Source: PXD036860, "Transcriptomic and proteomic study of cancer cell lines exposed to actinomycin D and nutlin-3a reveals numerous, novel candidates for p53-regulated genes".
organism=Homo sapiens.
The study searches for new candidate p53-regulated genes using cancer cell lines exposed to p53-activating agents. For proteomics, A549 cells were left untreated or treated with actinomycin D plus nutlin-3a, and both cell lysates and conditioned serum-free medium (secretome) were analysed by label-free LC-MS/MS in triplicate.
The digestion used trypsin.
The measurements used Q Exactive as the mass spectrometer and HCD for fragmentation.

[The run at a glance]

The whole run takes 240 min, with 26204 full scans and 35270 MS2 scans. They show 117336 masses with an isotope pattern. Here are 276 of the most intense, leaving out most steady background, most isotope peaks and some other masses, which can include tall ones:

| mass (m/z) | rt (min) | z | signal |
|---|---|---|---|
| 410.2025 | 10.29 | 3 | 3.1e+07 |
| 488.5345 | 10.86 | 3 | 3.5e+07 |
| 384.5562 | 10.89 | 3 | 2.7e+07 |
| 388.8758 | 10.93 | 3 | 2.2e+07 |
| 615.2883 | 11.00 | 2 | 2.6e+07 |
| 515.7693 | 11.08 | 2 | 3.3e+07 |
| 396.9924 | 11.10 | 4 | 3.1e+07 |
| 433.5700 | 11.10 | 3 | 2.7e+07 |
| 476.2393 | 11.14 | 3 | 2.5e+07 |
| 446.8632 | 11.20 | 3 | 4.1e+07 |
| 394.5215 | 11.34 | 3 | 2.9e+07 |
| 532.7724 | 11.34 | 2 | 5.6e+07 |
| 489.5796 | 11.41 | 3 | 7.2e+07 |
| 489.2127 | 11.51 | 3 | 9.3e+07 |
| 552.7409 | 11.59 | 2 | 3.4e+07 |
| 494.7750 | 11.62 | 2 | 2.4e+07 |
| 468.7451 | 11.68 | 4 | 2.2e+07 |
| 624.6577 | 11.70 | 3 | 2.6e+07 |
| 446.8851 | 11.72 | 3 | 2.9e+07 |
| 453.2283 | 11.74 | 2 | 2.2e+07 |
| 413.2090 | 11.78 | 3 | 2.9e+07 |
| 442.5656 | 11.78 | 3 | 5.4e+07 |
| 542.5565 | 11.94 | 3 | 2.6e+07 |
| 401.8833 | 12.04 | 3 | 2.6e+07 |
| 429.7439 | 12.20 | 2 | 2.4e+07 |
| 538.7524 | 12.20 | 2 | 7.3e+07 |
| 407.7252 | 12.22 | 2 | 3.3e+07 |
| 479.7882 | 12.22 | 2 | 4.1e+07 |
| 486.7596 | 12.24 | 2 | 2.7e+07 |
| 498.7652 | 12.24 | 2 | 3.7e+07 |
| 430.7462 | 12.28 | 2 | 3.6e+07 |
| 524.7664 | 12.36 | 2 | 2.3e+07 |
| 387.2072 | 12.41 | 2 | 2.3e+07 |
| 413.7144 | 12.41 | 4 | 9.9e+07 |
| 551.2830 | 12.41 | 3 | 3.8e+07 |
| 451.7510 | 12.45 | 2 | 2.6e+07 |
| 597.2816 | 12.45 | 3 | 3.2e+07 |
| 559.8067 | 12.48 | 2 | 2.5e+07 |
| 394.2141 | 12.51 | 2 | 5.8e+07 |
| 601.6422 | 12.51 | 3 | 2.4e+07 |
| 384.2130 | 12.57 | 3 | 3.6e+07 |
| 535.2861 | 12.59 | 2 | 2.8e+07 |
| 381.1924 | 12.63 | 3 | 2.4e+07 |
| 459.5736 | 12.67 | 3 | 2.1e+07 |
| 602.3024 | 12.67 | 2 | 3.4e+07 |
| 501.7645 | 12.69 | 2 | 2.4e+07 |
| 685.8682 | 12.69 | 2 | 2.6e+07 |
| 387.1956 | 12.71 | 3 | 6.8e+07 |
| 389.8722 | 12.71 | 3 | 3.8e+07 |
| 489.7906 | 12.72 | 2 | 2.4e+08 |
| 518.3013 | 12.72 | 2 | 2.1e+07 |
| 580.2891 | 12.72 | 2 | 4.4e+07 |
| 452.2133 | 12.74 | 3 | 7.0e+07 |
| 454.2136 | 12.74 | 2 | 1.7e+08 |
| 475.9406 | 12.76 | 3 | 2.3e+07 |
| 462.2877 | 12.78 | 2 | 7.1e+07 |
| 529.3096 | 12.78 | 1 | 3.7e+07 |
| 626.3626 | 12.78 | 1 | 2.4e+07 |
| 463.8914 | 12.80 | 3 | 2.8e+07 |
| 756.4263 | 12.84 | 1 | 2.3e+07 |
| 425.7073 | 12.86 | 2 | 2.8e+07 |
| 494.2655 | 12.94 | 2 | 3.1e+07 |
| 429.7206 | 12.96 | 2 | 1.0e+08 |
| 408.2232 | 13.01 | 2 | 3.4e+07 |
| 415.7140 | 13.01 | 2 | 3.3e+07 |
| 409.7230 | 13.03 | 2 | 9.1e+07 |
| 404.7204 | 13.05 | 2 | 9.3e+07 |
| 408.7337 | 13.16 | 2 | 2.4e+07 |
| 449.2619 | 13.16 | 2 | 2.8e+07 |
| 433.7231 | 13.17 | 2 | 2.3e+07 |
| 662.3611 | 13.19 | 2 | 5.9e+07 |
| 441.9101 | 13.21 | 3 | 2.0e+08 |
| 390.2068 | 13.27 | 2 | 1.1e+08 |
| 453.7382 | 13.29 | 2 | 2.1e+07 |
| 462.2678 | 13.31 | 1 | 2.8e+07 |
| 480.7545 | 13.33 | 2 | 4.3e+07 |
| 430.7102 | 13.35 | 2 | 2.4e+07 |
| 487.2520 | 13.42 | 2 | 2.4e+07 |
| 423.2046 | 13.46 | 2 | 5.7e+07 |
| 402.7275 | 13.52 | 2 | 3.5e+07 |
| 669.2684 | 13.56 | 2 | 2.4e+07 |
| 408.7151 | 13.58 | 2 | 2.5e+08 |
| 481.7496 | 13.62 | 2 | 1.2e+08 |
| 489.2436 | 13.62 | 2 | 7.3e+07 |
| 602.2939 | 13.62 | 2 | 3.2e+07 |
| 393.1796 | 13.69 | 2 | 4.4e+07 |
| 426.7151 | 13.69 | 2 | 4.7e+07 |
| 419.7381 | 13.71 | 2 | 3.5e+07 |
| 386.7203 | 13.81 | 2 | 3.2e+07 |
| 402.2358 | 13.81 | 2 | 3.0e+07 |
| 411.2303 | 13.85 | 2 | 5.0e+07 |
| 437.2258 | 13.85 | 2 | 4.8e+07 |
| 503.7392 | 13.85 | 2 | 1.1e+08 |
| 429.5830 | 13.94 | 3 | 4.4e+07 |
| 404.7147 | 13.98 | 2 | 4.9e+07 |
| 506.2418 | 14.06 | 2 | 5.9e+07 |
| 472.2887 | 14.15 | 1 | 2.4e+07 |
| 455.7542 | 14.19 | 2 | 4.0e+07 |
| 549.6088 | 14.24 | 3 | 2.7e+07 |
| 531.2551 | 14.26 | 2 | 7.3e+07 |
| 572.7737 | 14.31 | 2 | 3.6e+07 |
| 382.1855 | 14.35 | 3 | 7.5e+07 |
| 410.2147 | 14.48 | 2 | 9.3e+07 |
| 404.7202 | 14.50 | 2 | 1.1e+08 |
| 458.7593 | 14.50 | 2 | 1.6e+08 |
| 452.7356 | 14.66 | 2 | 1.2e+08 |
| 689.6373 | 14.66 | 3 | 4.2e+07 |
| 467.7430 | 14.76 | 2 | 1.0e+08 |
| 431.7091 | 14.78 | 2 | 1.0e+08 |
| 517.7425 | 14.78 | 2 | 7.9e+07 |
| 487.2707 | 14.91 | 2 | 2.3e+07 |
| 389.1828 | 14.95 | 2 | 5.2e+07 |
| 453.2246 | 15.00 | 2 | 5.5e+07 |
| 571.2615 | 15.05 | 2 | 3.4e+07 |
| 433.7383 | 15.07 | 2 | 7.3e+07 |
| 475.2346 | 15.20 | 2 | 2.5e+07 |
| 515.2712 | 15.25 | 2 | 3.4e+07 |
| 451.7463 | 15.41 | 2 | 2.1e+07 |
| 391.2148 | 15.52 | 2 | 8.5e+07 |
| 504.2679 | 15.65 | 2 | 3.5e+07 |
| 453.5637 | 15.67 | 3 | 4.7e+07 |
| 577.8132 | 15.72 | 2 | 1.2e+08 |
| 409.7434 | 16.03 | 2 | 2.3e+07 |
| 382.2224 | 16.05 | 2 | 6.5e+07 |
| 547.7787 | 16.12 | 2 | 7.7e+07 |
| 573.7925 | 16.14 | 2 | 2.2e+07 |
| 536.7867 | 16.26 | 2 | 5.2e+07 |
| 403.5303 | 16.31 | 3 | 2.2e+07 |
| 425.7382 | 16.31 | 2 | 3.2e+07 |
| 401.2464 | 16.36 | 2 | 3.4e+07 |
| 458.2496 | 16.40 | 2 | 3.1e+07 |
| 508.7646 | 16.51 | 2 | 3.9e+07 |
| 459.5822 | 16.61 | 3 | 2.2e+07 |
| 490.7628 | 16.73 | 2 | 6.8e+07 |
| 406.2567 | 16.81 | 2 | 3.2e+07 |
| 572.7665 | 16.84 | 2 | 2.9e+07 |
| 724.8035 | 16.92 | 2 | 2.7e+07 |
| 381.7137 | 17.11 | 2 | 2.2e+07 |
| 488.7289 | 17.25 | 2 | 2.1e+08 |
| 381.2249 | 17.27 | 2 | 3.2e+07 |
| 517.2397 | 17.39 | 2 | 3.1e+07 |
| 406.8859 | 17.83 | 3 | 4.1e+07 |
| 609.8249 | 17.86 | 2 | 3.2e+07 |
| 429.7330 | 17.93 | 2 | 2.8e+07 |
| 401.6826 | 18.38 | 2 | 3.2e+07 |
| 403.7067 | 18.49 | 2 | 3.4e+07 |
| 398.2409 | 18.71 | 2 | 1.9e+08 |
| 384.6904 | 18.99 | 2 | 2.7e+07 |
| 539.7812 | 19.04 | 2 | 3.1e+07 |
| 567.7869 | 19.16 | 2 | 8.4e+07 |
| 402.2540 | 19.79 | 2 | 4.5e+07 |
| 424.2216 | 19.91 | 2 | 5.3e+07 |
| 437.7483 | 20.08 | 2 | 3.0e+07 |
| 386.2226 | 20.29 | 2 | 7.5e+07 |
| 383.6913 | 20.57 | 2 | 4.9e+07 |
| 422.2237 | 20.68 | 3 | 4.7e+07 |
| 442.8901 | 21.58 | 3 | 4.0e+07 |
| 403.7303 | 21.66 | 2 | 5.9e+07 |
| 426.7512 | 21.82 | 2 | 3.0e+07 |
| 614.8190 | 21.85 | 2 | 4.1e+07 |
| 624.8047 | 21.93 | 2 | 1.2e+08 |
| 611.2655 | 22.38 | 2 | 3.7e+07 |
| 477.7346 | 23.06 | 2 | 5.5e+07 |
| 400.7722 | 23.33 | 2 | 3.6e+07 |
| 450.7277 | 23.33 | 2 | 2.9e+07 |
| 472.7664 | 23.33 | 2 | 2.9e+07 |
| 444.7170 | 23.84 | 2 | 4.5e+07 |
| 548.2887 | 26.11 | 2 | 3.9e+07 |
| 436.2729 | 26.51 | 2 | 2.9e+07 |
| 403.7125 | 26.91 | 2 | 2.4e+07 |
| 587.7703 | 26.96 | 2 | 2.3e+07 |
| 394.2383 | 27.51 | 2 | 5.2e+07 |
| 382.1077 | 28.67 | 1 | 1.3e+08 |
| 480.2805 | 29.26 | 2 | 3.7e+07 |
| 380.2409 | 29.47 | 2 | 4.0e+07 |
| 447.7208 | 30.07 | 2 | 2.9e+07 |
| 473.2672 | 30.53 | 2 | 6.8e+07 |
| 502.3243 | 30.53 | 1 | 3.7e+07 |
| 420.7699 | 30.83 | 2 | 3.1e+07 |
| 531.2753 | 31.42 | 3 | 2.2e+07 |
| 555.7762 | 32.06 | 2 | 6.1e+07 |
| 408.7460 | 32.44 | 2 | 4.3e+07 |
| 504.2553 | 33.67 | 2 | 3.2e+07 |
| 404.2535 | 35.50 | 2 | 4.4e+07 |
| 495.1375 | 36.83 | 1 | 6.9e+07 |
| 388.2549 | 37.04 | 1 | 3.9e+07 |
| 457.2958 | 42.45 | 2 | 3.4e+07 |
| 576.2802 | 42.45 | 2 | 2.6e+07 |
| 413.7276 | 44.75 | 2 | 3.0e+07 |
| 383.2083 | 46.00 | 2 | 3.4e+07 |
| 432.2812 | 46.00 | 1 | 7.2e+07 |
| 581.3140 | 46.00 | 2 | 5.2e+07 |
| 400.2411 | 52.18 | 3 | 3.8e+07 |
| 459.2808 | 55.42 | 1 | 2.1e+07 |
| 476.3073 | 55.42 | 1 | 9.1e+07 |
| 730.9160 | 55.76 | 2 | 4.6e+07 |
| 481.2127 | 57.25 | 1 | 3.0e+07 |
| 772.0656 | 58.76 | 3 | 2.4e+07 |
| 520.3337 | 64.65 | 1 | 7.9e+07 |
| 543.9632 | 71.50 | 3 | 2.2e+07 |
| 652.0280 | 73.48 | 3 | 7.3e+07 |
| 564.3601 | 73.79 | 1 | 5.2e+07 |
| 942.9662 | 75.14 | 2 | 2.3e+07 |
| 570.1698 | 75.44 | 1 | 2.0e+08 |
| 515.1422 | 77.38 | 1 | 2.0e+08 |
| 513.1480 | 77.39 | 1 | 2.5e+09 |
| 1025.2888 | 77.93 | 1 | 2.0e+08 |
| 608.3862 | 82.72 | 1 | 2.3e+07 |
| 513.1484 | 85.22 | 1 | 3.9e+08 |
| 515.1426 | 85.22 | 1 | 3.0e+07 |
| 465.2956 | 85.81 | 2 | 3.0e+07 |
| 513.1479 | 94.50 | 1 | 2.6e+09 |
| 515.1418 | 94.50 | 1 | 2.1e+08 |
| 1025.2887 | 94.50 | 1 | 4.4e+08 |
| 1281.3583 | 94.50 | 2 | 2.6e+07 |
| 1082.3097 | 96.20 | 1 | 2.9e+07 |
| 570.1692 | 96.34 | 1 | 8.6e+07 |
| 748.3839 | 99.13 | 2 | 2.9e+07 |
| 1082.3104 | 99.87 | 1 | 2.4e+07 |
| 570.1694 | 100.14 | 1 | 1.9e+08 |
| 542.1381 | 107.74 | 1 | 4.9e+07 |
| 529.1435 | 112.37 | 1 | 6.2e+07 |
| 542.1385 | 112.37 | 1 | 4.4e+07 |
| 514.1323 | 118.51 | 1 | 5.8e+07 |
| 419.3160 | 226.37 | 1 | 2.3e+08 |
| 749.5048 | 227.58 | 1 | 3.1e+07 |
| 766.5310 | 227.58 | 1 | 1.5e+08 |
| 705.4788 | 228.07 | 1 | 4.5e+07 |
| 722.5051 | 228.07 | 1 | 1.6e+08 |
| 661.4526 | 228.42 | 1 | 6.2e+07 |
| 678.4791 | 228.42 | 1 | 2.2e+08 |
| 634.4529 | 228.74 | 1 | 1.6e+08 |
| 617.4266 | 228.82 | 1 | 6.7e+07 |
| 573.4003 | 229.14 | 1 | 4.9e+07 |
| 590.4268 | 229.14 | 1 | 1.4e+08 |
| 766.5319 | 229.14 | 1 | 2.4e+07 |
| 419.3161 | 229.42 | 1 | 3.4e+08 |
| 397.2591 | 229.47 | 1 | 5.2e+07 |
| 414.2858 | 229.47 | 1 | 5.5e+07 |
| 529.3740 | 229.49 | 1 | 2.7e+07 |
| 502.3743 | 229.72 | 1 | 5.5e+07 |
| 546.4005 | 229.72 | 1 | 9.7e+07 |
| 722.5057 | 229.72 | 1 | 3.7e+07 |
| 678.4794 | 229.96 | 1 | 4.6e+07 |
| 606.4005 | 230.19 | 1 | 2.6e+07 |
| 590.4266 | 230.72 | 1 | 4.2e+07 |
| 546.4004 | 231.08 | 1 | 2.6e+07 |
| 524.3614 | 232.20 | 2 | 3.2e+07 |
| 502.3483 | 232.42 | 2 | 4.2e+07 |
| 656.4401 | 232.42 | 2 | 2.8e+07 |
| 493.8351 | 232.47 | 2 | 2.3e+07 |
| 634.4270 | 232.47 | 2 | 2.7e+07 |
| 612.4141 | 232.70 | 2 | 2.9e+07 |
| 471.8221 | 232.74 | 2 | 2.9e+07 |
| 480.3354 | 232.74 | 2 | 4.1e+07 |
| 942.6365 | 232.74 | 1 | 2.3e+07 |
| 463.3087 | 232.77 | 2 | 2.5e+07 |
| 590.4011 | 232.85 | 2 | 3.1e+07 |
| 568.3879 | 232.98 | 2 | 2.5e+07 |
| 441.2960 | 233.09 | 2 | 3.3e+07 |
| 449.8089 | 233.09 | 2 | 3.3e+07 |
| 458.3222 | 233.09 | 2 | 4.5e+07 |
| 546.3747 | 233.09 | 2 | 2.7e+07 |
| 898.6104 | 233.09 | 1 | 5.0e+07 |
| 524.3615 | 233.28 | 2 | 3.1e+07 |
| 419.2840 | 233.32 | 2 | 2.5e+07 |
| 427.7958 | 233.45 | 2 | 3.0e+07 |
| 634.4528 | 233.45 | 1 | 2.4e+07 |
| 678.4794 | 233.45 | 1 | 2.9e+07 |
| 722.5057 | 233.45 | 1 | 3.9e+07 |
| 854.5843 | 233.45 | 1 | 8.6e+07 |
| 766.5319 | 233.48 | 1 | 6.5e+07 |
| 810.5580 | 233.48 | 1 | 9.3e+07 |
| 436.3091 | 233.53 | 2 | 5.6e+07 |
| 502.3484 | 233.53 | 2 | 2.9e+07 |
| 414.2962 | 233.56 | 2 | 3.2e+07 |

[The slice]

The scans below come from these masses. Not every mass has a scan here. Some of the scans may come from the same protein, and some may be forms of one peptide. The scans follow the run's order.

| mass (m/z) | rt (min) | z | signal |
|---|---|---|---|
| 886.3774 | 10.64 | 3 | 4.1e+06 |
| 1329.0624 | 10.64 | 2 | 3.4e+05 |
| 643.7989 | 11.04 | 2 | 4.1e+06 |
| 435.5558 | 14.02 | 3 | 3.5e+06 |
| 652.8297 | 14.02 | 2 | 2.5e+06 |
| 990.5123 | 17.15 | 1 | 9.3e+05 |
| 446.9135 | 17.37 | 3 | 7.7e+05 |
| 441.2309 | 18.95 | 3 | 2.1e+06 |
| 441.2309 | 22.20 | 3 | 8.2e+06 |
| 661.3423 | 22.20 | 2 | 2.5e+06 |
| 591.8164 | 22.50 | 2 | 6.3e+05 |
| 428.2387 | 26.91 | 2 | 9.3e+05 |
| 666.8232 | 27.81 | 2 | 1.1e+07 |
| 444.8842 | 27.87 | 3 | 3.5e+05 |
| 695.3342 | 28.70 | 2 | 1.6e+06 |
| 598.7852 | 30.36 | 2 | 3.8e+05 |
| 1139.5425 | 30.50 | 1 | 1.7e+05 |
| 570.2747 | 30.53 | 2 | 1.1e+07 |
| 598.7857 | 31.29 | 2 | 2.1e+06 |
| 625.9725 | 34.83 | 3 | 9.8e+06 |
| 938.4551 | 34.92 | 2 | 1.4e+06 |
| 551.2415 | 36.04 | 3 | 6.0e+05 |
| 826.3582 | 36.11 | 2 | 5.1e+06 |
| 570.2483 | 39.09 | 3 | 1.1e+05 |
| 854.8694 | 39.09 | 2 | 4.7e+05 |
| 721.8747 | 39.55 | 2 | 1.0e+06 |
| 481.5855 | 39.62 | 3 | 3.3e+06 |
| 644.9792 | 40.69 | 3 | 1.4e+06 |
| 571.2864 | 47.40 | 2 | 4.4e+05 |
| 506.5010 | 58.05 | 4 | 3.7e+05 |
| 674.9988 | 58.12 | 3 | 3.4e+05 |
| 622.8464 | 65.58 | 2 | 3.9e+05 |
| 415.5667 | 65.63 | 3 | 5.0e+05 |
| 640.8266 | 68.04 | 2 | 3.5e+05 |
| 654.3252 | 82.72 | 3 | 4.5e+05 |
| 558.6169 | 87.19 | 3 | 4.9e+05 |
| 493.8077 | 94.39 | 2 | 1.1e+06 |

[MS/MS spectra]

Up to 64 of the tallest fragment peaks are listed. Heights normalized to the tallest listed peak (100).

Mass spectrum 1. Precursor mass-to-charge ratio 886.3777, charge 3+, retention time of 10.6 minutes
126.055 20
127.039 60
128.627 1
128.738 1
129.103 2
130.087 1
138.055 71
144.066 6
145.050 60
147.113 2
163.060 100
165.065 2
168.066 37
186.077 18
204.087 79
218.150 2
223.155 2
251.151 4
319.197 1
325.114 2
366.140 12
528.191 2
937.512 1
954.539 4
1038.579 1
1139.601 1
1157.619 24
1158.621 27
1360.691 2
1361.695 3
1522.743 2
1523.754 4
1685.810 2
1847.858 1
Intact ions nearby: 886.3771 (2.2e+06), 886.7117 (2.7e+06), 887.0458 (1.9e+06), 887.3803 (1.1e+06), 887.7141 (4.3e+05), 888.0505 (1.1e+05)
Peak identities:
HexNAc	204.087
HexNAc fragment	138.055
HexNAc-2H2O	168.066
Y1 isotope	1158.621
Y1	1157.619
HexNAc-H2O	186.077
HexHexNAc	366.140
HexNAc fragment	144.066
Y0	954.539
b2	251.151
Y2 isotope	1361.695
y1	147.113
Y2	1360.691
Hex2HexNAc	528.191
y1-18	129.103
a2	223.155
Y3	1522.743
y2	218.150
y1-17	130.087
y3	319.197
ID: HLN[Glycan:HexNAc2Hex8]GTITAK (prob. 0.90)

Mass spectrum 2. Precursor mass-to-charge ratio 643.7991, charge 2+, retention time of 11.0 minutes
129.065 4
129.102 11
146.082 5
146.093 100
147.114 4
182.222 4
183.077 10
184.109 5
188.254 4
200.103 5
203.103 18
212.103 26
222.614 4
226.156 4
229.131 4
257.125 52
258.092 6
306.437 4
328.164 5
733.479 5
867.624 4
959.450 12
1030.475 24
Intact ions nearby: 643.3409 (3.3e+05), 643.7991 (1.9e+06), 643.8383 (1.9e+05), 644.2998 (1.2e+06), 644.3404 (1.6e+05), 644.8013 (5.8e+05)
Peak identities:
b2	257.125
y10	1030.475
y2	203.103
y9	959.450
int(AGA)	200.103
b3	328.164
a2	229.131
b1	129.065
ID: [Carbamidomethyl]-AQAGANTRPC[Carbamidomethyl]PS (prob. 0.40); alternatively none of these (prob. 0.60)

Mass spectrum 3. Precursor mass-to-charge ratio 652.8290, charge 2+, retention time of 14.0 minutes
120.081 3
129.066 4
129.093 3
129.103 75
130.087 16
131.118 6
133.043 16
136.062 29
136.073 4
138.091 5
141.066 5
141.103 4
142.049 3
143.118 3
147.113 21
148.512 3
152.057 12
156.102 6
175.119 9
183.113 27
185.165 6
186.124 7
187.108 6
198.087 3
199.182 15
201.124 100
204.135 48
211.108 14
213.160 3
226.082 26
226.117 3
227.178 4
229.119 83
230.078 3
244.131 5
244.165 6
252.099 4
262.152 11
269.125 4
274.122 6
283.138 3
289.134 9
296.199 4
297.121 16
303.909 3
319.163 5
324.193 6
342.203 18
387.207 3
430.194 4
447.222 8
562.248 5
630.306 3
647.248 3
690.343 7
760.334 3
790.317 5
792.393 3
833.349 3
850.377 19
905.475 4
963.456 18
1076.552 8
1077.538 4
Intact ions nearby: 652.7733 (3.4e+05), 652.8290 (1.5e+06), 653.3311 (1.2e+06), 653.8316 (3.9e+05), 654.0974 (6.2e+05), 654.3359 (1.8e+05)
Peak identities:
a2	201.124
b2	229.119
y1-18	129.103
y2	204.135
y1	147.113
y7	850.377
y8	963.456
b3	342.203
y1-17	130.087
immonium C(cam)	133.043
int(IL-28)	199.182
b2-18	211.108
int(C[Carbamidomethyl]K)	289.134
y9	1076.552
y4	447.222
y6	690.343
y2-18	186.124
b3-18	324.193
int(VI-28)	185.165
y2-17	187.108
int(LC[Carbamidomethyl])	274.122
y3	319.163
y5	562.248
int(KD)	244.131
int(IL)	227.178
y4-17	430.194
y7-17	833.349
int(VI)	213.160
int(ILC[Carbamidomethyl])	387.207
ID: EVILC[Carbamidomethyl]KDQDGK (prob. 0.99)

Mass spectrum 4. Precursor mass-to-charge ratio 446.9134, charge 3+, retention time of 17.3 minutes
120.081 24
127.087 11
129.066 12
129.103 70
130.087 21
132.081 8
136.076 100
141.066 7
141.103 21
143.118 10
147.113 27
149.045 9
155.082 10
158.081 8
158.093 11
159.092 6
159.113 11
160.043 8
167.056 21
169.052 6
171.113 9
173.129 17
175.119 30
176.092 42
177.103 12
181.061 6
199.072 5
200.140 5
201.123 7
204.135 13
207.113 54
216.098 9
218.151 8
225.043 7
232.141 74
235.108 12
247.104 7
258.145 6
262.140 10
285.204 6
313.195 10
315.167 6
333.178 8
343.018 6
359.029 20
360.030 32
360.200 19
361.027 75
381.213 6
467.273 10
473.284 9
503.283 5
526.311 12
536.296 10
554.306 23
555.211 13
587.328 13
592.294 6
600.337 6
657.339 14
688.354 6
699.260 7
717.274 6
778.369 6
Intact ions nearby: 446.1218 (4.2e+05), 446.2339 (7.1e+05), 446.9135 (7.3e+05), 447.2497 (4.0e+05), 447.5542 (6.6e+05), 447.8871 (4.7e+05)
Peak identities:
y1	175.119
b5	554.306
y3	360.200
y5	587.328
a5	526.311
y1-17	158.093
b4	467.273
b2	313.195
b5-18	536.296
y4	473.284
a2	285.204
ID: [Carbamidomethyl]-RVPGSPTNLANR (prob. 0.35); alternatively none of these (prob. 0.65)

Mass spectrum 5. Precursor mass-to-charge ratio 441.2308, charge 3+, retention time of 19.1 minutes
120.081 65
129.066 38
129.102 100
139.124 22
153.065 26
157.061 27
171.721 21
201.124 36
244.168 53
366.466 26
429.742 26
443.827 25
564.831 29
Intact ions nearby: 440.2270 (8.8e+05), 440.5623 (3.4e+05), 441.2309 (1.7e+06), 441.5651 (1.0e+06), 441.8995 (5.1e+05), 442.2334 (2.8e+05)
Peak identities:
y1-18	129.102
y2	244.168
ID: KEEKPAEEHPK (prob. 0.60); alternatively none of these (prob. 0.40)

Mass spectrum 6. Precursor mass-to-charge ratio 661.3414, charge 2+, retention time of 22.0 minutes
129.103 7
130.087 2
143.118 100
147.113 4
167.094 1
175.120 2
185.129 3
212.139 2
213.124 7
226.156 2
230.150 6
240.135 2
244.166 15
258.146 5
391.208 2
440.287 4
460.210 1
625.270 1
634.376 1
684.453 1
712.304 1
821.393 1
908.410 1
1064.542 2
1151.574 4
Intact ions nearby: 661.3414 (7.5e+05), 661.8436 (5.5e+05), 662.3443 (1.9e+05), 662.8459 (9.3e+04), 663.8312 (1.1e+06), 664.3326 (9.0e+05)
Peak identities:
y2	244.166
y1-18	129.103
a2	230.150
b2	258.146
y1	147.113
b2-18	240.135
y2-18	226.156
y1-17	130.087
y9	1064.542
ID: KEEKPAEEHPK (prob. 0.90)

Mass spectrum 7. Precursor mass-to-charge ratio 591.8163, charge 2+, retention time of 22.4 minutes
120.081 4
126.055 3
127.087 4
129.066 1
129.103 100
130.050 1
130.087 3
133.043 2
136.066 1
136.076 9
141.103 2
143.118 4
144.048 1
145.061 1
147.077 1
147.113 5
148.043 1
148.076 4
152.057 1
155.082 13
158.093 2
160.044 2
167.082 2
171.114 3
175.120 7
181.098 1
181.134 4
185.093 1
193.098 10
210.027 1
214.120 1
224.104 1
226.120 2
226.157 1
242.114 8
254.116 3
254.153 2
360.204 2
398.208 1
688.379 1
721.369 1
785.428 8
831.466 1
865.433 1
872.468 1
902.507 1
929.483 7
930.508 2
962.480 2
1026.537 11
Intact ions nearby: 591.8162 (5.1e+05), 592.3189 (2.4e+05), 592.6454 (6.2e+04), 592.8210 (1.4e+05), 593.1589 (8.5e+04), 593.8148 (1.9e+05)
Peak identities:
a1	129.103
int(PG)	155.082
y10	1026.537
int(PGS)	242.114
y7	785.428
y1	175.120
y9	929.483
int(PG-28)	127.087
b2	254.153
y3	360.204
int(SP-18)	167.082
y1-17	158.093
int(PGS-18)	224.104
y8	872.468
a2	226.157
b4	398.208
int(SP)	185.093
y6	688.379
int(GS)	145.061
ID: [Carbamidomethyl]-VPGSPTNLANR (prob. 0.90)

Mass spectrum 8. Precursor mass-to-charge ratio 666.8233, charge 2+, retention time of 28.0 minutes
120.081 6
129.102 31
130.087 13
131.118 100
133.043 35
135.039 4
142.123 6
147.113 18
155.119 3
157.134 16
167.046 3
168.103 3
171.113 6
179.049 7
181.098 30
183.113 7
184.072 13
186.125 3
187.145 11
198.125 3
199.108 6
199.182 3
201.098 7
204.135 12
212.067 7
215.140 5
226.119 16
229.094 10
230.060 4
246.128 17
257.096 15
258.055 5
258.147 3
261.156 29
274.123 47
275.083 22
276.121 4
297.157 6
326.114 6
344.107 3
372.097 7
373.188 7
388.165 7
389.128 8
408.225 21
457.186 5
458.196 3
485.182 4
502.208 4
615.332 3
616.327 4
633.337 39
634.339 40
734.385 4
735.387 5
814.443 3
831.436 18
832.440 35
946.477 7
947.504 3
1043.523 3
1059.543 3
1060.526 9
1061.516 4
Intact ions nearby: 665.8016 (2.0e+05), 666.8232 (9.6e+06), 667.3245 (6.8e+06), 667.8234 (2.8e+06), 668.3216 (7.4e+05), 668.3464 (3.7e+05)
Peak identities:
b2	274.123
y6	633.337
immonium C(cam)	133.043
y1-18	129.102
y3	261.156
y4	408.225
y1	147.113
y8	831.436
a2	246.128
y1-17	130.087
y2	204.135
int(C[Carbamidomethyl]NN)	389.128
b3	388.165
int(PQF)	373.188
immonium F	120.081
b4-17	485.182
y7	734.385
b4	502.208
y2-18	186.125
ID: LC[Carbamidomethyl]NNPTPQFGGK (prob. 0.99)

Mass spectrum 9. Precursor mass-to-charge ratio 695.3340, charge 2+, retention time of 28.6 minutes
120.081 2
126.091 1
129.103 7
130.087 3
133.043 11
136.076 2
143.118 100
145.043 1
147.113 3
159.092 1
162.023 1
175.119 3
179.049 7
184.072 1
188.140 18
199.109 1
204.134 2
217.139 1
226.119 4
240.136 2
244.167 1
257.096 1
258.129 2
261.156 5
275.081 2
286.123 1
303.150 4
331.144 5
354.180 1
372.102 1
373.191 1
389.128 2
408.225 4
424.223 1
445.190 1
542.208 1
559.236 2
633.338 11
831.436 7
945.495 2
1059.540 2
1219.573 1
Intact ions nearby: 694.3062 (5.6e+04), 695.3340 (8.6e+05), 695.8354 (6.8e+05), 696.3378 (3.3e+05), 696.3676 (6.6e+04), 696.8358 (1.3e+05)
Compared with scan 8, the neutral mass is about 57.02 Da heavier. Recurring here: that scan's y1, y2, y3, y4, y6 and y8. Moved by the same mass: scan 8's b2 to 331.144, b3 to 445.190, b4 to 559.236.
Peak identities:
a1	143.118
y6	633.338
immonium C(cam)	133.043
y1-18	129.103
y8	831.436
y3	261.156
b2	331.144
y4	408.225
a2	303.150
int(PQ)	226.119
y1	147.113
y1-17	130.087
int(C[Carbamidomethyl]N)	275.081
y2	204.134
immonium F	120.081
b4	559.236
int(C[Carbamidomethyl]NN)	389.128
y10	1059.540
y9	945.495
y11	1219.573
int(PT)	199.109
int(PQF)	373.191
b4-17	542.208
b3	445.190
int(PTPQ)	424.223
ID: [Carbamidomethyl]-LC[Carbamidomethyl]NNPTPQFGGK (prob. 0.90)

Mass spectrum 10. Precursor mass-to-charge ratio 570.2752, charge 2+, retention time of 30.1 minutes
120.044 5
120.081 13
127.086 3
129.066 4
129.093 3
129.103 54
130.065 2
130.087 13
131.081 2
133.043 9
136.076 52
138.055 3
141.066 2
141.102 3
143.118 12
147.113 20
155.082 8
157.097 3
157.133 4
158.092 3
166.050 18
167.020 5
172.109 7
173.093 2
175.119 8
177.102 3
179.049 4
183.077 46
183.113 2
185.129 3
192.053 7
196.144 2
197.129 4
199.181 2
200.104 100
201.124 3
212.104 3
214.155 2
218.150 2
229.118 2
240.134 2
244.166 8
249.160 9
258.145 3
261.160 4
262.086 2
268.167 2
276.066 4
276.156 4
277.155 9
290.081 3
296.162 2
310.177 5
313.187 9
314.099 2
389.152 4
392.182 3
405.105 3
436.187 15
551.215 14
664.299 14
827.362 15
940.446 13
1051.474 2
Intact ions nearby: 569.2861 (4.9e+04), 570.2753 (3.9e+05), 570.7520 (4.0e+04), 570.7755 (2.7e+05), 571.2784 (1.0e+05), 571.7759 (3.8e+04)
Peak identities:
b2	200.104
y1-18	129.103
immonium Y	136.076
b2-17	183.077
y1	147.113
y3	436.187
y6	827.362
y4	551.215
y5	664.299
y7	940.446
y1-17	130.087
int(LY)	277.155
immonium C(cam)	133.043
b3	313.187
int(LY-28)	249.160
a2	172.109
int(DC[Carbamidomethyl])	276.066
int(IDC[Carbamidomethyl])	389.152
y2	276.156
int(YID)	392.182
y2-18	258.145
int(C[Carbamidomethyl]E)	290.081
int(ID-28)	201.124
int(DC[Carbamidomethyl]E)	405.105
int(ID)	229.118
int(C[Carbamidomethyl]E-28)	262.086
y8-17	1051.474
b3-17	296.162
ID: AQLYIDC[Carbamidomethyl]EK (prob. 0.99)

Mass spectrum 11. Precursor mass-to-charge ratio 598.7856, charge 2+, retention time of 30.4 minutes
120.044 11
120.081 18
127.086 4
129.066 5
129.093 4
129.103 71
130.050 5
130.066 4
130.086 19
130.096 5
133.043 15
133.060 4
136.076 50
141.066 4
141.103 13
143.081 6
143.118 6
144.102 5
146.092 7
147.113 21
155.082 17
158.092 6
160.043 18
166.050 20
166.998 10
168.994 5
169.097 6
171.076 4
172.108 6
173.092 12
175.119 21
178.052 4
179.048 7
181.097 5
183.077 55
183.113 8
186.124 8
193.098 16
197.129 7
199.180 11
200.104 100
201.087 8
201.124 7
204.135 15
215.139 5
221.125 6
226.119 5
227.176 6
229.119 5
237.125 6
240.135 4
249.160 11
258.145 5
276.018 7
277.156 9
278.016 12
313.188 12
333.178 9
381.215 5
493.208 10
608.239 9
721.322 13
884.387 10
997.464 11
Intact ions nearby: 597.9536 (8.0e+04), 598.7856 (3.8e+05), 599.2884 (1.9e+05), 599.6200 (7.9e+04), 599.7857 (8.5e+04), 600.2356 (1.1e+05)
Against scan 10, this peptide measures about 57.02 Da heavier. The peaks in common include that scan's b2, b3 and y1. Shifted by that mass: that scan's y2 to 333.178, y3 to 493.208, y4 to 608.239, y5 to 721.322, y6 to 884.387.
Peak identities:
b2	200.104
y1-18	129.103
b2-17	183.077
immonium Y	136.076
y1	147.113
y1-17	130.086
immonium C(cam)	133.043
y5	721.322
b3	313.188
y7	997.464
y3	493.208
y6	884.387
y4	608.239
y2	333.178
a2	172.108
ID: AQLYIDC[Carbamidomethyl]E[Carbamidomethyl]K (prob. 0.75); alternatively none of these (prob. 0.25)

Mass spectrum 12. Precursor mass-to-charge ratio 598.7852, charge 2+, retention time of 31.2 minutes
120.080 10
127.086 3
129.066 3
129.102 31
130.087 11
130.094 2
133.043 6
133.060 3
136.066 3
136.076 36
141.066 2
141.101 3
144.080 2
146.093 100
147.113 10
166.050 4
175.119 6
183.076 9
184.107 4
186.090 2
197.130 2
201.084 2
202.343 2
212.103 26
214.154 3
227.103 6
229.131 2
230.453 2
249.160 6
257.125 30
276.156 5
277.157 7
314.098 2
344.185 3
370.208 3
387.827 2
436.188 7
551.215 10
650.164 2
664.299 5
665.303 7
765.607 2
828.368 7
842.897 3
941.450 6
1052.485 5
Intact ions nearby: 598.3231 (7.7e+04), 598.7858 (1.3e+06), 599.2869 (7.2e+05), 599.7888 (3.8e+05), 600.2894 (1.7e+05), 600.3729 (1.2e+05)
Compared with scan 10, the neutral mass is about 57.02 Da heavier. Shared peaks include scan 10's y1, y2, y3, y4 and y5. Moved by the same mass: that scan's b2 to 257.125, b3 to 370.208.
Peak identities:
immonium Y	136.076
y1-18	129.102
b2	257.125
y1-17	130.087
y4	551.215
y1	147.113
y3	436.188
immonium C(cam)	133.043
y2	276.156
y5	664.299
b3	370.208
b1	129.066
a2	229.131
ID: [Carbamidomethyl]-AQLYIDC[Carbamidomethyl]EK (prob. 0.90)

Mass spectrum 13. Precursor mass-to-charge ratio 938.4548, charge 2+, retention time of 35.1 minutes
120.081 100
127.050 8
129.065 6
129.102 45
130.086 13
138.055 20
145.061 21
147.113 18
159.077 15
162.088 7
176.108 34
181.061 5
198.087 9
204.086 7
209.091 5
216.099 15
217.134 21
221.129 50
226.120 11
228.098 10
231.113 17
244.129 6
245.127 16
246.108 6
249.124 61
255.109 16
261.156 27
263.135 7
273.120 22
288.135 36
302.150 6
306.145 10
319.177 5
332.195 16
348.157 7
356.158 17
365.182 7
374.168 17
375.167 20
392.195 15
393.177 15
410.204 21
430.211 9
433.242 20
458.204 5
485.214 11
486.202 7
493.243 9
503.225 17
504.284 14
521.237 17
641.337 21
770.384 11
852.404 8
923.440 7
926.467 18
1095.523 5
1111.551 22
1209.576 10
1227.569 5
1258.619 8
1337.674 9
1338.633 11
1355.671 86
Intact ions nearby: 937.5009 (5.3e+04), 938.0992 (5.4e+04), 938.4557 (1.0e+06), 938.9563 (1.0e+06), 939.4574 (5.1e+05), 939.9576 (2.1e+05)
Peak identities:
immonium F	120.081
y13	1355.671
b2	249.124
a2	221.129
y1-18	129.102
b3-18	288.135
y2	261.156
int(GSQ)	273.120
y11	1111.551
int(PF-28)	217.134
int(GS)	145.061
y6	641.337
y4	433.242
b4-18	375.167
y9	926.467
y1	147.113
b5	521.237
b5-18	503.225
b2-18	231.113
int(TGSQ)	374.168
int(PF)	245.127
int(GSQ-18)	255.109
y3	332.195
b4	393.177
int(TG)	159.077
int(SQ)	216.099
y5	504.284
y1-17	130.086
y13-17	1338.633
y7	770.384
int(QP)	226.120
b3	306.145
int(TGS-18)	228.098
y13-18	1337.674
a5	493.243
int(SQ-18)	198.087
int(QPFG)	430.211
y12	1258.619
int(GS-18)	127.050
a4	365.182
int(TGS)	246.108
y2-17	244.129
int(PFG)	302.150
ID: FTGSQPFGQGVEHATANK (prob. 0.99)

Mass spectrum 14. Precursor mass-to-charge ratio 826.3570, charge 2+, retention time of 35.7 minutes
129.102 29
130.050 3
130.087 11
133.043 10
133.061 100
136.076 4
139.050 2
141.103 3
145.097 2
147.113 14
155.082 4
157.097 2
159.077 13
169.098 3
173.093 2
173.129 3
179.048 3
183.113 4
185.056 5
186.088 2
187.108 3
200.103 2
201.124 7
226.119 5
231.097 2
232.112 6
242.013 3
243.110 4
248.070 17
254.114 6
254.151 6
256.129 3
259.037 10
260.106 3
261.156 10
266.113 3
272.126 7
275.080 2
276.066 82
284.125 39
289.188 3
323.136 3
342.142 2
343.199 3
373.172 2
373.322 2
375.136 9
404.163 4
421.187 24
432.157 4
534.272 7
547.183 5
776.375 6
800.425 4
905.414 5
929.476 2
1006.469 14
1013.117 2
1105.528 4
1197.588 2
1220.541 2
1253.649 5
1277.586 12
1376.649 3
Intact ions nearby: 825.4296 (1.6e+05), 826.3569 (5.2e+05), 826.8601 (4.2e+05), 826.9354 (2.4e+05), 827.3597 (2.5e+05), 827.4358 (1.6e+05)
Peak identities:
b2	276.066
y1-18	129.102
y3	421.187
a2	248.070
y1	147.113
y8	1006.469
y11	1277.586
y1-17	130.087
immonium C(cam)	133.043
y2	261.156
b3	375.136
y4	534.272
int(VT)	201.124
int(VGD)	272.126
int(C[Carbamidomethyl]V-28)	232.112
y6	776.375
b5	547.183
y7	905.414
b4	432.157
int(VT-18)	183.113
int(NQ)	243.110
y3-17	404.163
y9	1105.528
y12	1376.649
int(C[Carbamidomethyl]V)	260.106
int(VT-28)	173.129
int(C[Carbamidomethyl]N)	275.080
int(GDVT)	373.172
int(VG)	157.097
int(TE)	231.097
ID: DC[Carbamidomethyl]VGDVTENQIC[Carbamidomethyl]NK (prob. 0.99)

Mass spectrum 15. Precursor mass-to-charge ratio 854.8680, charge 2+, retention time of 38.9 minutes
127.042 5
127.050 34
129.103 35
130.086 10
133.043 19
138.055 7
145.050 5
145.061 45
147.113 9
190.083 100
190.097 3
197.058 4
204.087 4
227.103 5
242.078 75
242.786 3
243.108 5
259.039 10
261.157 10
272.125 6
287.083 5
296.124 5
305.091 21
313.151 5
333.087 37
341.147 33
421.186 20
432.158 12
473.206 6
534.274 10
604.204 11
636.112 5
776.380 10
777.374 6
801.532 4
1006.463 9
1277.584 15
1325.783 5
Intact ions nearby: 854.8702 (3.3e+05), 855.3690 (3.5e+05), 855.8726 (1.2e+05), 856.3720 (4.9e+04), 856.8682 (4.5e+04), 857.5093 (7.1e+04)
Against scan 14, the neutral mass is about 57.02 Da heavier. The peaks in common include scan 14's y1, y2, y3, y4, y6, y8 and y11. Moved by the same mass: scan 14's b2 to 333.087, b3 to 432.158, b5 to 604.204.
Peak identities:
a1	145.061
b2	333.087
y1-18	129.103
a2	305.091
y3	421.186
immonium C(cam)	133.043
y11	1277.584
b3	432.158
b5	604.204
y4	534.274
y2	261.157
y1-17	130.086
y6	776.380
y8	1006.463
y1	147.113
int(VGD)	272.125
ID: [Carbamidomethyl]-DC[Carbamidomethyl]VGDVTENQIC[Carbamidomethyl]NK (prob. 0.85); alternatively D[Carbamidomethyl]C[Carbamidomethyl]VGDVTENQIC[Carbamidomethyl]NK (prob. 0.05)
The site of the modification is ambiguous.

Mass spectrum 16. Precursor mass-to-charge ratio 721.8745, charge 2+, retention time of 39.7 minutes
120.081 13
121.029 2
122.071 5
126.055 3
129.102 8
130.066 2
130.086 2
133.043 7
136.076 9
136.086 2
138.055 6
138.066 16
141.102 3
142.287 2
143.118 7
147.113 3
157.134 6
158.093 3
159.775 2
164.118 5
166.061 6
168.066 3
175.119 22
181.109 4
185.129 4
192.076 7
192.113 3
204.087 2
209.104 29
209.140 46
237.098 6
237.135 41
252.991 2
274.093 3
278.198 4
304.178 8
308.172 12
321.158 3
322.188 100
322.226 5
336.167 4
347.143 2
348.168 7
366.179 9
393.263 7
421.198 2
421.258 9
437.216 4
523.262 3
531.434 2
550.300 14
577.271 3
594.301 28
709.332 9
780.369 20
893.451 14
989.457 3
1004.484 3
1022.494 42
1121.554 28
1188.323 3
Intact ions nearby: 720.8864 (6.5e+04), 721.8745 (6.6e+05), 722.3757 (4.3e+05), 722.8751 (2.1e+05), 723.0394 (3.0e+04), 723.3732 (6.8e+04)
Peak identities:
b3	322.188
int(HV-28)	209.140
y9	1022.494
int(HV)	237.135
int(AH)	209.104
y5	594.301
y10	1121.554
y1	175.119
y7	780.369
y8	893.451
b5	550.300
int(AHV)	308.172
int(HVE)	366.179
b4	421.258
y6	709.332
immonium Y	136.076
b3-18	304.178
int(HVE-18)	348.168
a4	393.263
a2	157.134
int(AH-28)	181.109
b2	185.129
int(AHVE)	437.216
y4	523.262
y1-17	158.093
y5-17	577.271
y2-17	321.158
y9-18	1004.484
ID: IAHVELADAGQYR (prob. 0.99)

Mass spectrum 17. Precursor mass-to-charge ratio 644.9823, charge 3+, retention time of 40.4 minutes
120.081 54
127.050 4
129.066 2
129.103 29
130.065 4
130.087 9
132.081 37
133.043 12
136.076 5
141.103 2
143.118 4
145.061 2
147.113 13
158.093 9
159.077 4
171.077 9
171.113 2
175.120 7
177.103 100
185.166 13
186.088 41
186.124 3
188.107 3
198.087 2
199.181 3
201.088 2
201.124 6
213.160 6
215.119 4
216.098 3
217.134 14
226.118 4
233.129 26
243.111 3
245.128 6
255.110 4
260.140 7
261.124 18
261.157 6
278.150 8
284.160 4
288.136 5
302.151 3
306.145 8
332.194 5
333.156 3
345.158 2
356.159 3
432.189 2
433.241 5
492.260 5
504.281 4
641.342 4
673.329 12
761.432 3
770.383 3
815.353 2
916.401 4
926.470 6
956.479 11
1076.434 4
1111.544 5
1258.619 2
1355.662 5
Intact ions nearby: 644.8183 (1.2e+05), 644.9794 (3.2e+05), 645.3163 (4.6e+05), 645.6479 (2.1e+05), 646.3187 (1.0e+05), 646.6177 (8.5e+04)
Compared with scan 13, this peptide measures about 57.03 Da heavier. Shared peaks include that scan's y4, y5, y6, y7, y9, y11, y12 and y13.
Peak identities:
a1	177.103
immonium F	120.081
int(GQ)	186.088
y1-18	129.103
int(PF-28)	217.134
y1	147.113
int(GQ-28)	158.093
y1-17	130.087
b2	306.145
a2	278.150
y2	261.157
y9	926.470
int(PF)	245.128
y13	1355.662
y11	1111.544
b2-18	288.136
y3	332.194
y4	433.241
int(QP)	226.118
y5	504.281
int(TG)	159.077
int(GS-18)	127.050
y6	641.342
int(GQG)	243.111
int(FGQ)	333.156
int(SQ)	216.098
y7	770.383
int(PFG)	302.151
y12	1258.619
b3-18	345.158
int(SQ-18)	198.087
int(GS)	145.061
b4-18	432.189
ID: [Carbamidomethyl]-FTGSQPFGQGVEHATANK (prob. 0.70); alternatively none of these (prob. 0.30)

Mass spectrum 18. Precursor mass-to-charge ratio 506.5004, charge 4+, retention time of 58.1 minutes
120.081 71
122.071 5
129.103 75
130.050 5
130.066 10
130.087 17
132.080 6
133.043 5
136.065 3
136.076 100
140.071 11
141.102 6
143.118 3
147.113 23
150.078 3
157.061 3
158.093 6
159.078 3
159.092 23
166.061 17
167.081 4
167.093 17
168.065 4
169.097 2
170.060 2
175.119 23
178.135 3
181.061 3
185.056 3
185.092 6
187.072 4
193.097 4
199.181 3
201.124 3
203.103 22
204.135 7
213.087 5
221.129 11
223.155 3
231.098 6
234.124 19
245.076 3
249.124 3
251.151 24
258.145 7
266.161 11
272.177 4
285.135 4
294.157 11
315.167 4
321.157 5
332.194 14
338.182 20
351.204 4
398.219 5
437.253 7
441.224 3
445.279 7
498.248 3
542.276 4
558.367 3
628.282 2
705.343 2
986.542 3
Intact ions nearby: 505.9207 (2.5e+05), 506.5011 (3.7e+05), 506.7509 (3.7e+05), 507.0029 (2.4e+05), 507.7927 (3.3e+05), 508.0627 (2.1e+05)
Peak identities:
immonium Y	136.076
immonium F	120.081
b2	251.151
y1	175.119
y2	338.182
b4-18^2	234.124
y3	437.253
y1-17	158.093
b3	398.219
y2-17	321.157
int(HF)	285.135
b5	542.276
a2	223.155
b6	705.343
ID: IHFSGYDNDRPGNLVYR (prob. 0.90)

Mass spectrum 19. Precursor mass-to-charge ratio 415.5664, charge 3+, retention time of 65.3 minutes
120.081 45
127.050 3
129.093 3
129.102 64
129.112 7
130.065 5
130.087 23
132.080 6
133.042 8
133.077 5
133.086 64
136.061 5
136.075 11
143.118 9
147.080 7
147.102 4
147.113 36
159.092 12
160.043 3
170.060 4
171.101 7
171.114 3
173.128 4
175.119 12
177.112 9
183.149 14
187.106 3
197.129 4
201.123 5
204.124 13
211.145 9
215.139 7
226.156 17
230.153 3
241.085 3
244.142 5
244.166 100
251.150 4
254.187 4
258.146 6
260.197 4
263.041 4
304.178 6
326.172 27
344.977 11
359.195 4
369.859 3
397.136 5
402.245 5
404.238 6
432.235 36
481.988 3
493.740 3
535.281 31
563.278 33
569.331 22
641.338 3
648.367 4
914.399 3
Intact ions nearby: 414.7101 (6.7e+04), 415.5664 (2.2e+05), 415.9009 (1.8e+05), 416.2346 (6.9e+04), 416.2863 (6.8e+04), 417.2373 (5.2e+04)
Peak identities:
y2	244.166
y1-18	129.102
immonium F	120.081
b3	432.235
y1	147.113
b4	563.278
a4	535.281
int(PLD)	326.172
y1-17	130.087
y5	569.331
y2-18	226.156
int(IP-28)	183.149
int(IP)	211.145
a1	129.112
a3	404.238
b2	304.178
y3	359.195
ID: RFQMIPLDPK (prob. 0.99)

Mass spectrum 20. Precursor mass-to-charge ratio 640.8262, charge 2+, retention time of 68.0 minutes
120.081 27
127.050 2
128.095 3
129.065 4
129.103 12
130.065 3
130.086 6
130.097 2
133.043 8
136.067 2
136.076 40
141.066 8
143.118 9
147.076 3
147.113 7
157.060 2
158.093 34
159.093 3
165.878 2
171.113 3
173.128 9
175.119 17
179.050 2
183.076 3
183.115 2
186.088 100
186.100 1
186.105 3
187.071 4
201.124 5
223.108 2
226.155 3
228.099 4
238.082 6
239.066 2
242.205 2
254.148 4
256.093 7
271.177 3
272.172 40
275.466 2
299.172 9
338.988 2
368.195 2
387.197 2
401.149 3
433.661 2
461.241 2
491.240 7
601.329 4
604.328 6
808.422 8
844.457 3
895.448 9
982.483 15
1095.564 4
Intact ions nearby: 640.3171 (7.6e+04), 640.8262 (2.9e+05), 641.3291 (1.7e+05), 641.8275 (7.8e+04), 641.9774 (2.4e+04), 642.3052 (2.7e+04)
Peak identities:
b2	186.088
a2	158.093
immonium F	120.081
y1	175.119
y9	982.483
int(LS-28)	173.128
b3	299.172
int(GL-28)	143.118
y8	895.448
immonium C(cam)	133.043
y7	808.422
y4	491.240
y5	604.328
int(LS)	201.124
b1	129.065
y10	1095.564
int(GL)	171.113
a3	271.177
b4-18	368.195
int(LS-18)	183.115
ID: [Carbamidomethyl]-AGLSSGFIGC[Carbamidomethyl]VR (prob. 0.85); alternatively none of these (prob. 0.15)

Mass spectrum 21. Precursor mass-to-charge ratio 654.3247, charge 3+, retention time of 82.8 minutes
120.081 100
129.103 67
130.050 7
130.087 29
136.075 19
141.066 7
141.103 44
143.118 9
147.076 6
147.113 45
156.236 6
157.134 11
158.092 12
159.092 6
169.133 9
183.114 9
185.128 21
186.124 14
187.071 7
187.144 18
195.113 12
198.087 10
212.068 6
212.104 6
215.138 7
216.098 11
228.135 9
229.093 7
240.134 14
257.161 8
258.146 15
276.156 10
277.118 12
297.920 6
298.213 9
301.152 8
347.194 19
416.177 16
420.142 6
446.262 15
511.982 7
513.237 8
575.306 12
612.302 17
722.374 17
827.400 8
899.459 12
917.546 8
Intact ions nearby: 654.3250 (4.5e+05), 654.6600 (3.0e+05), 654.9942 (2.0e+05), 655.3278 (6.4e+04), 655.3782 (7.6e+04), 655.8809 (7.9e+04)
Peak identities:
immonium F	120.081
y1-18	129.103
y1	147.113
y1-17	130.087
y3	347.194
y6	722.374
b5	612.302
b3	416.177
y4	446.262
y2-18	258.146
b1	186.124
y5	575.306
int(FE)	277.118
int(TN)	216.098
int(TN-18)	198.087
y2	276.156
int(NL)	228.135
b2	301.152
b4	513.237
b7	827.400
int(NN)	229.093
ID: [Carbamidomethyl]-KDDPVTNLNNAFEVAEK (prob. 0.70); alternatively none of these (prob. 0.30)

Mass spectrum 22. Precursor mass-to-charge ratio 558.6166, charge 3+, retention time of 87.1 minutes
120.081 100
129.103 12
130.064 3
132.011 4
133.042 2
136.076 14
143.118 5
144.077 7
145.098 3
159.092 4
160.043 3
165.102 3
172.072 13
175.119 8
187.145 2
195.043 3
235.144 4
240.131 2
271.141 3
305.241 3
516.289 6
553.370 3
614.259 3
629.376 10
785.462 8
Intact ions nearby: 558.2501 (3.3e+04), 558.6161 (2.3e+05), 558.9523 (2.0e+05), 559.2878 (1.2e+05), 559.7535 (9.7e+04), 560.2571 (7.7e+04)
Peak identities:
immonium F	120.081
b2	172.072
y5	629.376
y1	175.119
y7	785.462
a2	144.077
y4	516.289
b3	271.141
b6	614.259
ID: [Carbamidomethyl]-GGVNDNFQGVLQNVR (prob. 0.70); alternatively none of these (prob. 0.30)

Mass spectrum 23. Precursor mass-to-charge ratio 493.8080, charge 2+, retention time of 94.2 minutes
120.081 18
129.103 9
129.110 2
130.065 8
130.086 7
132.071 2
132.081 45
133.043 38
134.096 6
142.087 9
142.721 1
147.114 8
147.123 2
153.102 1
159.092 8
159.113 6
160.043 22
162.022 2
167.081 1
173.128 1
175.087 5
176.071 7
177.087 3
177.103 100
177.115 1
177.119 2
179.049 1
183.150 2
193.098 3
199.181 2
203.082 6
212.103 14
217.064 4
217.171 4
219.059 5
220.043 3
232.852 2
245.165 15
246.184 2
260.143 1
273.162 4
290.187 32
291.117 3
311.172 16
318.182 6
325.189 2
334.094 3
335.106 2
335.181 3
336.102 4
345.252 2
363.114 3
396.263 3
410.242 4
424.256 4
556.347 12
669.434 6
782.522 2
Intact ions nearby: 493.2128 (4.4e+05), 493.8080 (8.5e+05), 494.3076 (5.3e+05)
Peak identities: none made
ID: unidentified

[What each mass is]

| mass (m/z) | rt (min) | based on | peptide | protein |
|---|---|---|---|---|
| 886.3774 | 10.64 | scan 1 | HLN[Glycan:HexNAc2Hex8]GTITAK | CD109 |
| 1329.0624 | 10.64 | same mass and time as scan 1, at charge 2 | HLN[Glycan:HexNAc2Hex8]GTITAK | CD109 |
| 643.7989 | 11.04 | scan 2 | [Carbamidomethyl]-AQAGANTRPC[Carbamidomethyl]PS (only a guess) | HSPG2, if the peptide is right |
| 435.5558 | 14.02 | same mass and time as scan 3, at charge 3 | EVILC[Carbamidomethyl]KDQDGK | SDCBP |
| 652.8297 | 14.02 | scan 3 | EVILC[Carbamidomethyl]KDQDGK | SDCBP |
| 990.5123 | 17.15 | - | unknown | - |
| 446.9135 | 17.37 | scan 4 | [Carbamidomethyl]-RVPGSPTNLANR (only a guess) | HSPG2, if the peptide is right |
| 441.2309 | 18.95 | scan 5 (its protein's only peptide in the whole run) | KEEKPAEEHPK (uncertain) | SYNRG, if the peptide is right (rests on one peptide) |
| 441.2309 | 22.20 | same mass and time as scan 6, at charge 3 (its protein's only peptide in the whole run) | KEEKPAEEHPK | SYNRG (rests on one peptide) |
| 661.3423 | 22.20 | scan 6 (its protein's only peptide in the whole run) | KEEKPAEEHPK | SYNRG (rests on one peptide) |
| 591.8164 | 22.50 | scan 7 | [Carbamidomethyl]-VPGSPTNLANR | HSPG2 |
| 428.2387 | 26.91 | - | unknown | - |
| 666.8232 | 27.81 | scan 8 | LC[Carbamidomethyl]NNPTPQFGGK | THBS1 |
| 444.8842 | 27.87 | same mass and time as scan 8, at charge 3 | LC[Carbamidomethyl]NNPTPQFGGK | THBS1 |
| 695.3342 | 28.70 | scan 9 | [Carbamidomethyl]-LC[Carbamidomethyl]NNPTPQFGGK | THBS1 |
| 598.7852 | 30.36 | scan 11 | AQLYIDC[Carbamidomethyl]E[Carbamidomethyl]K (uncertain) | THBS1, if the peptide is right |
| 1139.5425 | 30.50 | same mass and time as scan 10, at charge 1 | AQLYIDC[Carbamidomethyl]EK | THBS1 |
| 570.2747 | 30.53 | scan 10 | AQLYIDC[Carbamidomethyl]EK | THBS1 |
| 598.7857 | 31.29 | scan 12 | [Carbamidomethyl]-AQLYIDC[Carbamidomethyl]EK | THBS1 |
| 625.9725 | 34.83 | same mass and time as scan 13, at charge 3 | FTGSQPFGQGVEHATANK | THBS1 |
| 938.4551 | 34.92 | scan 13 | FTGSQPFGQGVEHATANK | THBS1 |
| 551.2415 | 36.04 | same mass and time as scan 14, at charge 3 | DC[Carbamidomethyl]VGDVTENQIC[Carbamidomethyl]NK | THBS1 |
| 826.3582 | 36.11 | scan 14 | DC[Carbamidomethyl]VGDVTENQIC[Carbamidomethyl]NK | THBS1 |
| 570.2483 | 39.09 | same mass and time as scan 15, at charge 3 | [Carbamidomethyl]-DC[Carbamidomethyl]VGDVTENQIC[Carbamidomethyl]NK (site uncertain) | THBS1 |
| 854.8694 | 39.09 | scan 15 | [Carbamidomethyl]-DC[Carbamidomethyl]VGDVTENQIC[Carbamidomethyl]NK (site uncertain) | THBS1 |
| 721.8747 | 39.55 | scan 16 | IAHVELADAGQYR | HSPG2 |
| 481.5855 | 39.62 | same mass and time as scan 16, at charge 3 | IAHVELADAGQYR | HSPG2 |
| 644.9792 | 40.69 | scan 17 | [Carbamidomethyl]-FTGSQPFGQGVEHATANK (uncertain) | THBS1, if the peptide is right |
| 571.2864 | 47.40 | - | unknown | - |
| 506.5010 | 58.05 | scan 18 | IHFSGYDNDRPGNLVYR | PRSS23 |
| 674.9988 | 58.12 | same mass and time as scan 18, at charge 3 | IHFSGYDNDRPGNLVYR | PRSS23 |
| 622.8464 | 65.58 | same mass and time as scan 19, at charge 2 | RFQMIPLDPK | THBS1 |
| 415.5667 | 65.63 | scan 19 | RFQMIPLDPK | THBS1 |
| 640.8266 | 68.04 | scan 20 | [Carbamidomethyl]-AGLSSGFIGC[Carbamidomethyl]VR | HSPG2 |
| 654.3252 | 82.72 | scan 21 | [Carbamidomethyl]-KDDPVTNLNNAFEVAEK (uncertain) | ACTN4, if the peptide is right |
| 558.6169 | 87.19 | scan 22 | [Carbamidomethyl]-GGVNDNFQGVLQNVR (uncertain) | THBS1, if the peptide is right |
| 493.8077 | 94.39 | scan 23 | unknown | - |

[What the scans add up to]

- Scans 7, 16 and 20: 3 peptides of Basement membrane-specific heparan sulfate proteoglycan core protein (HSPG2, P98160). These scans cover residues 3542-3554, 3709-3719 and 3810-3821 of its 4391 residues. Scans 2 and 4 may belong here too.
- Scans 8, 9, 10, 12, 13, 14, 15 and 19: 5 peptides of Thrombospondin-1 (THBS1, P07996). These scans cover residues 165-173, 518-543, 624-641 and 959-968 of its 1170 residues. Scans 11, 17 and 22 may belong here too.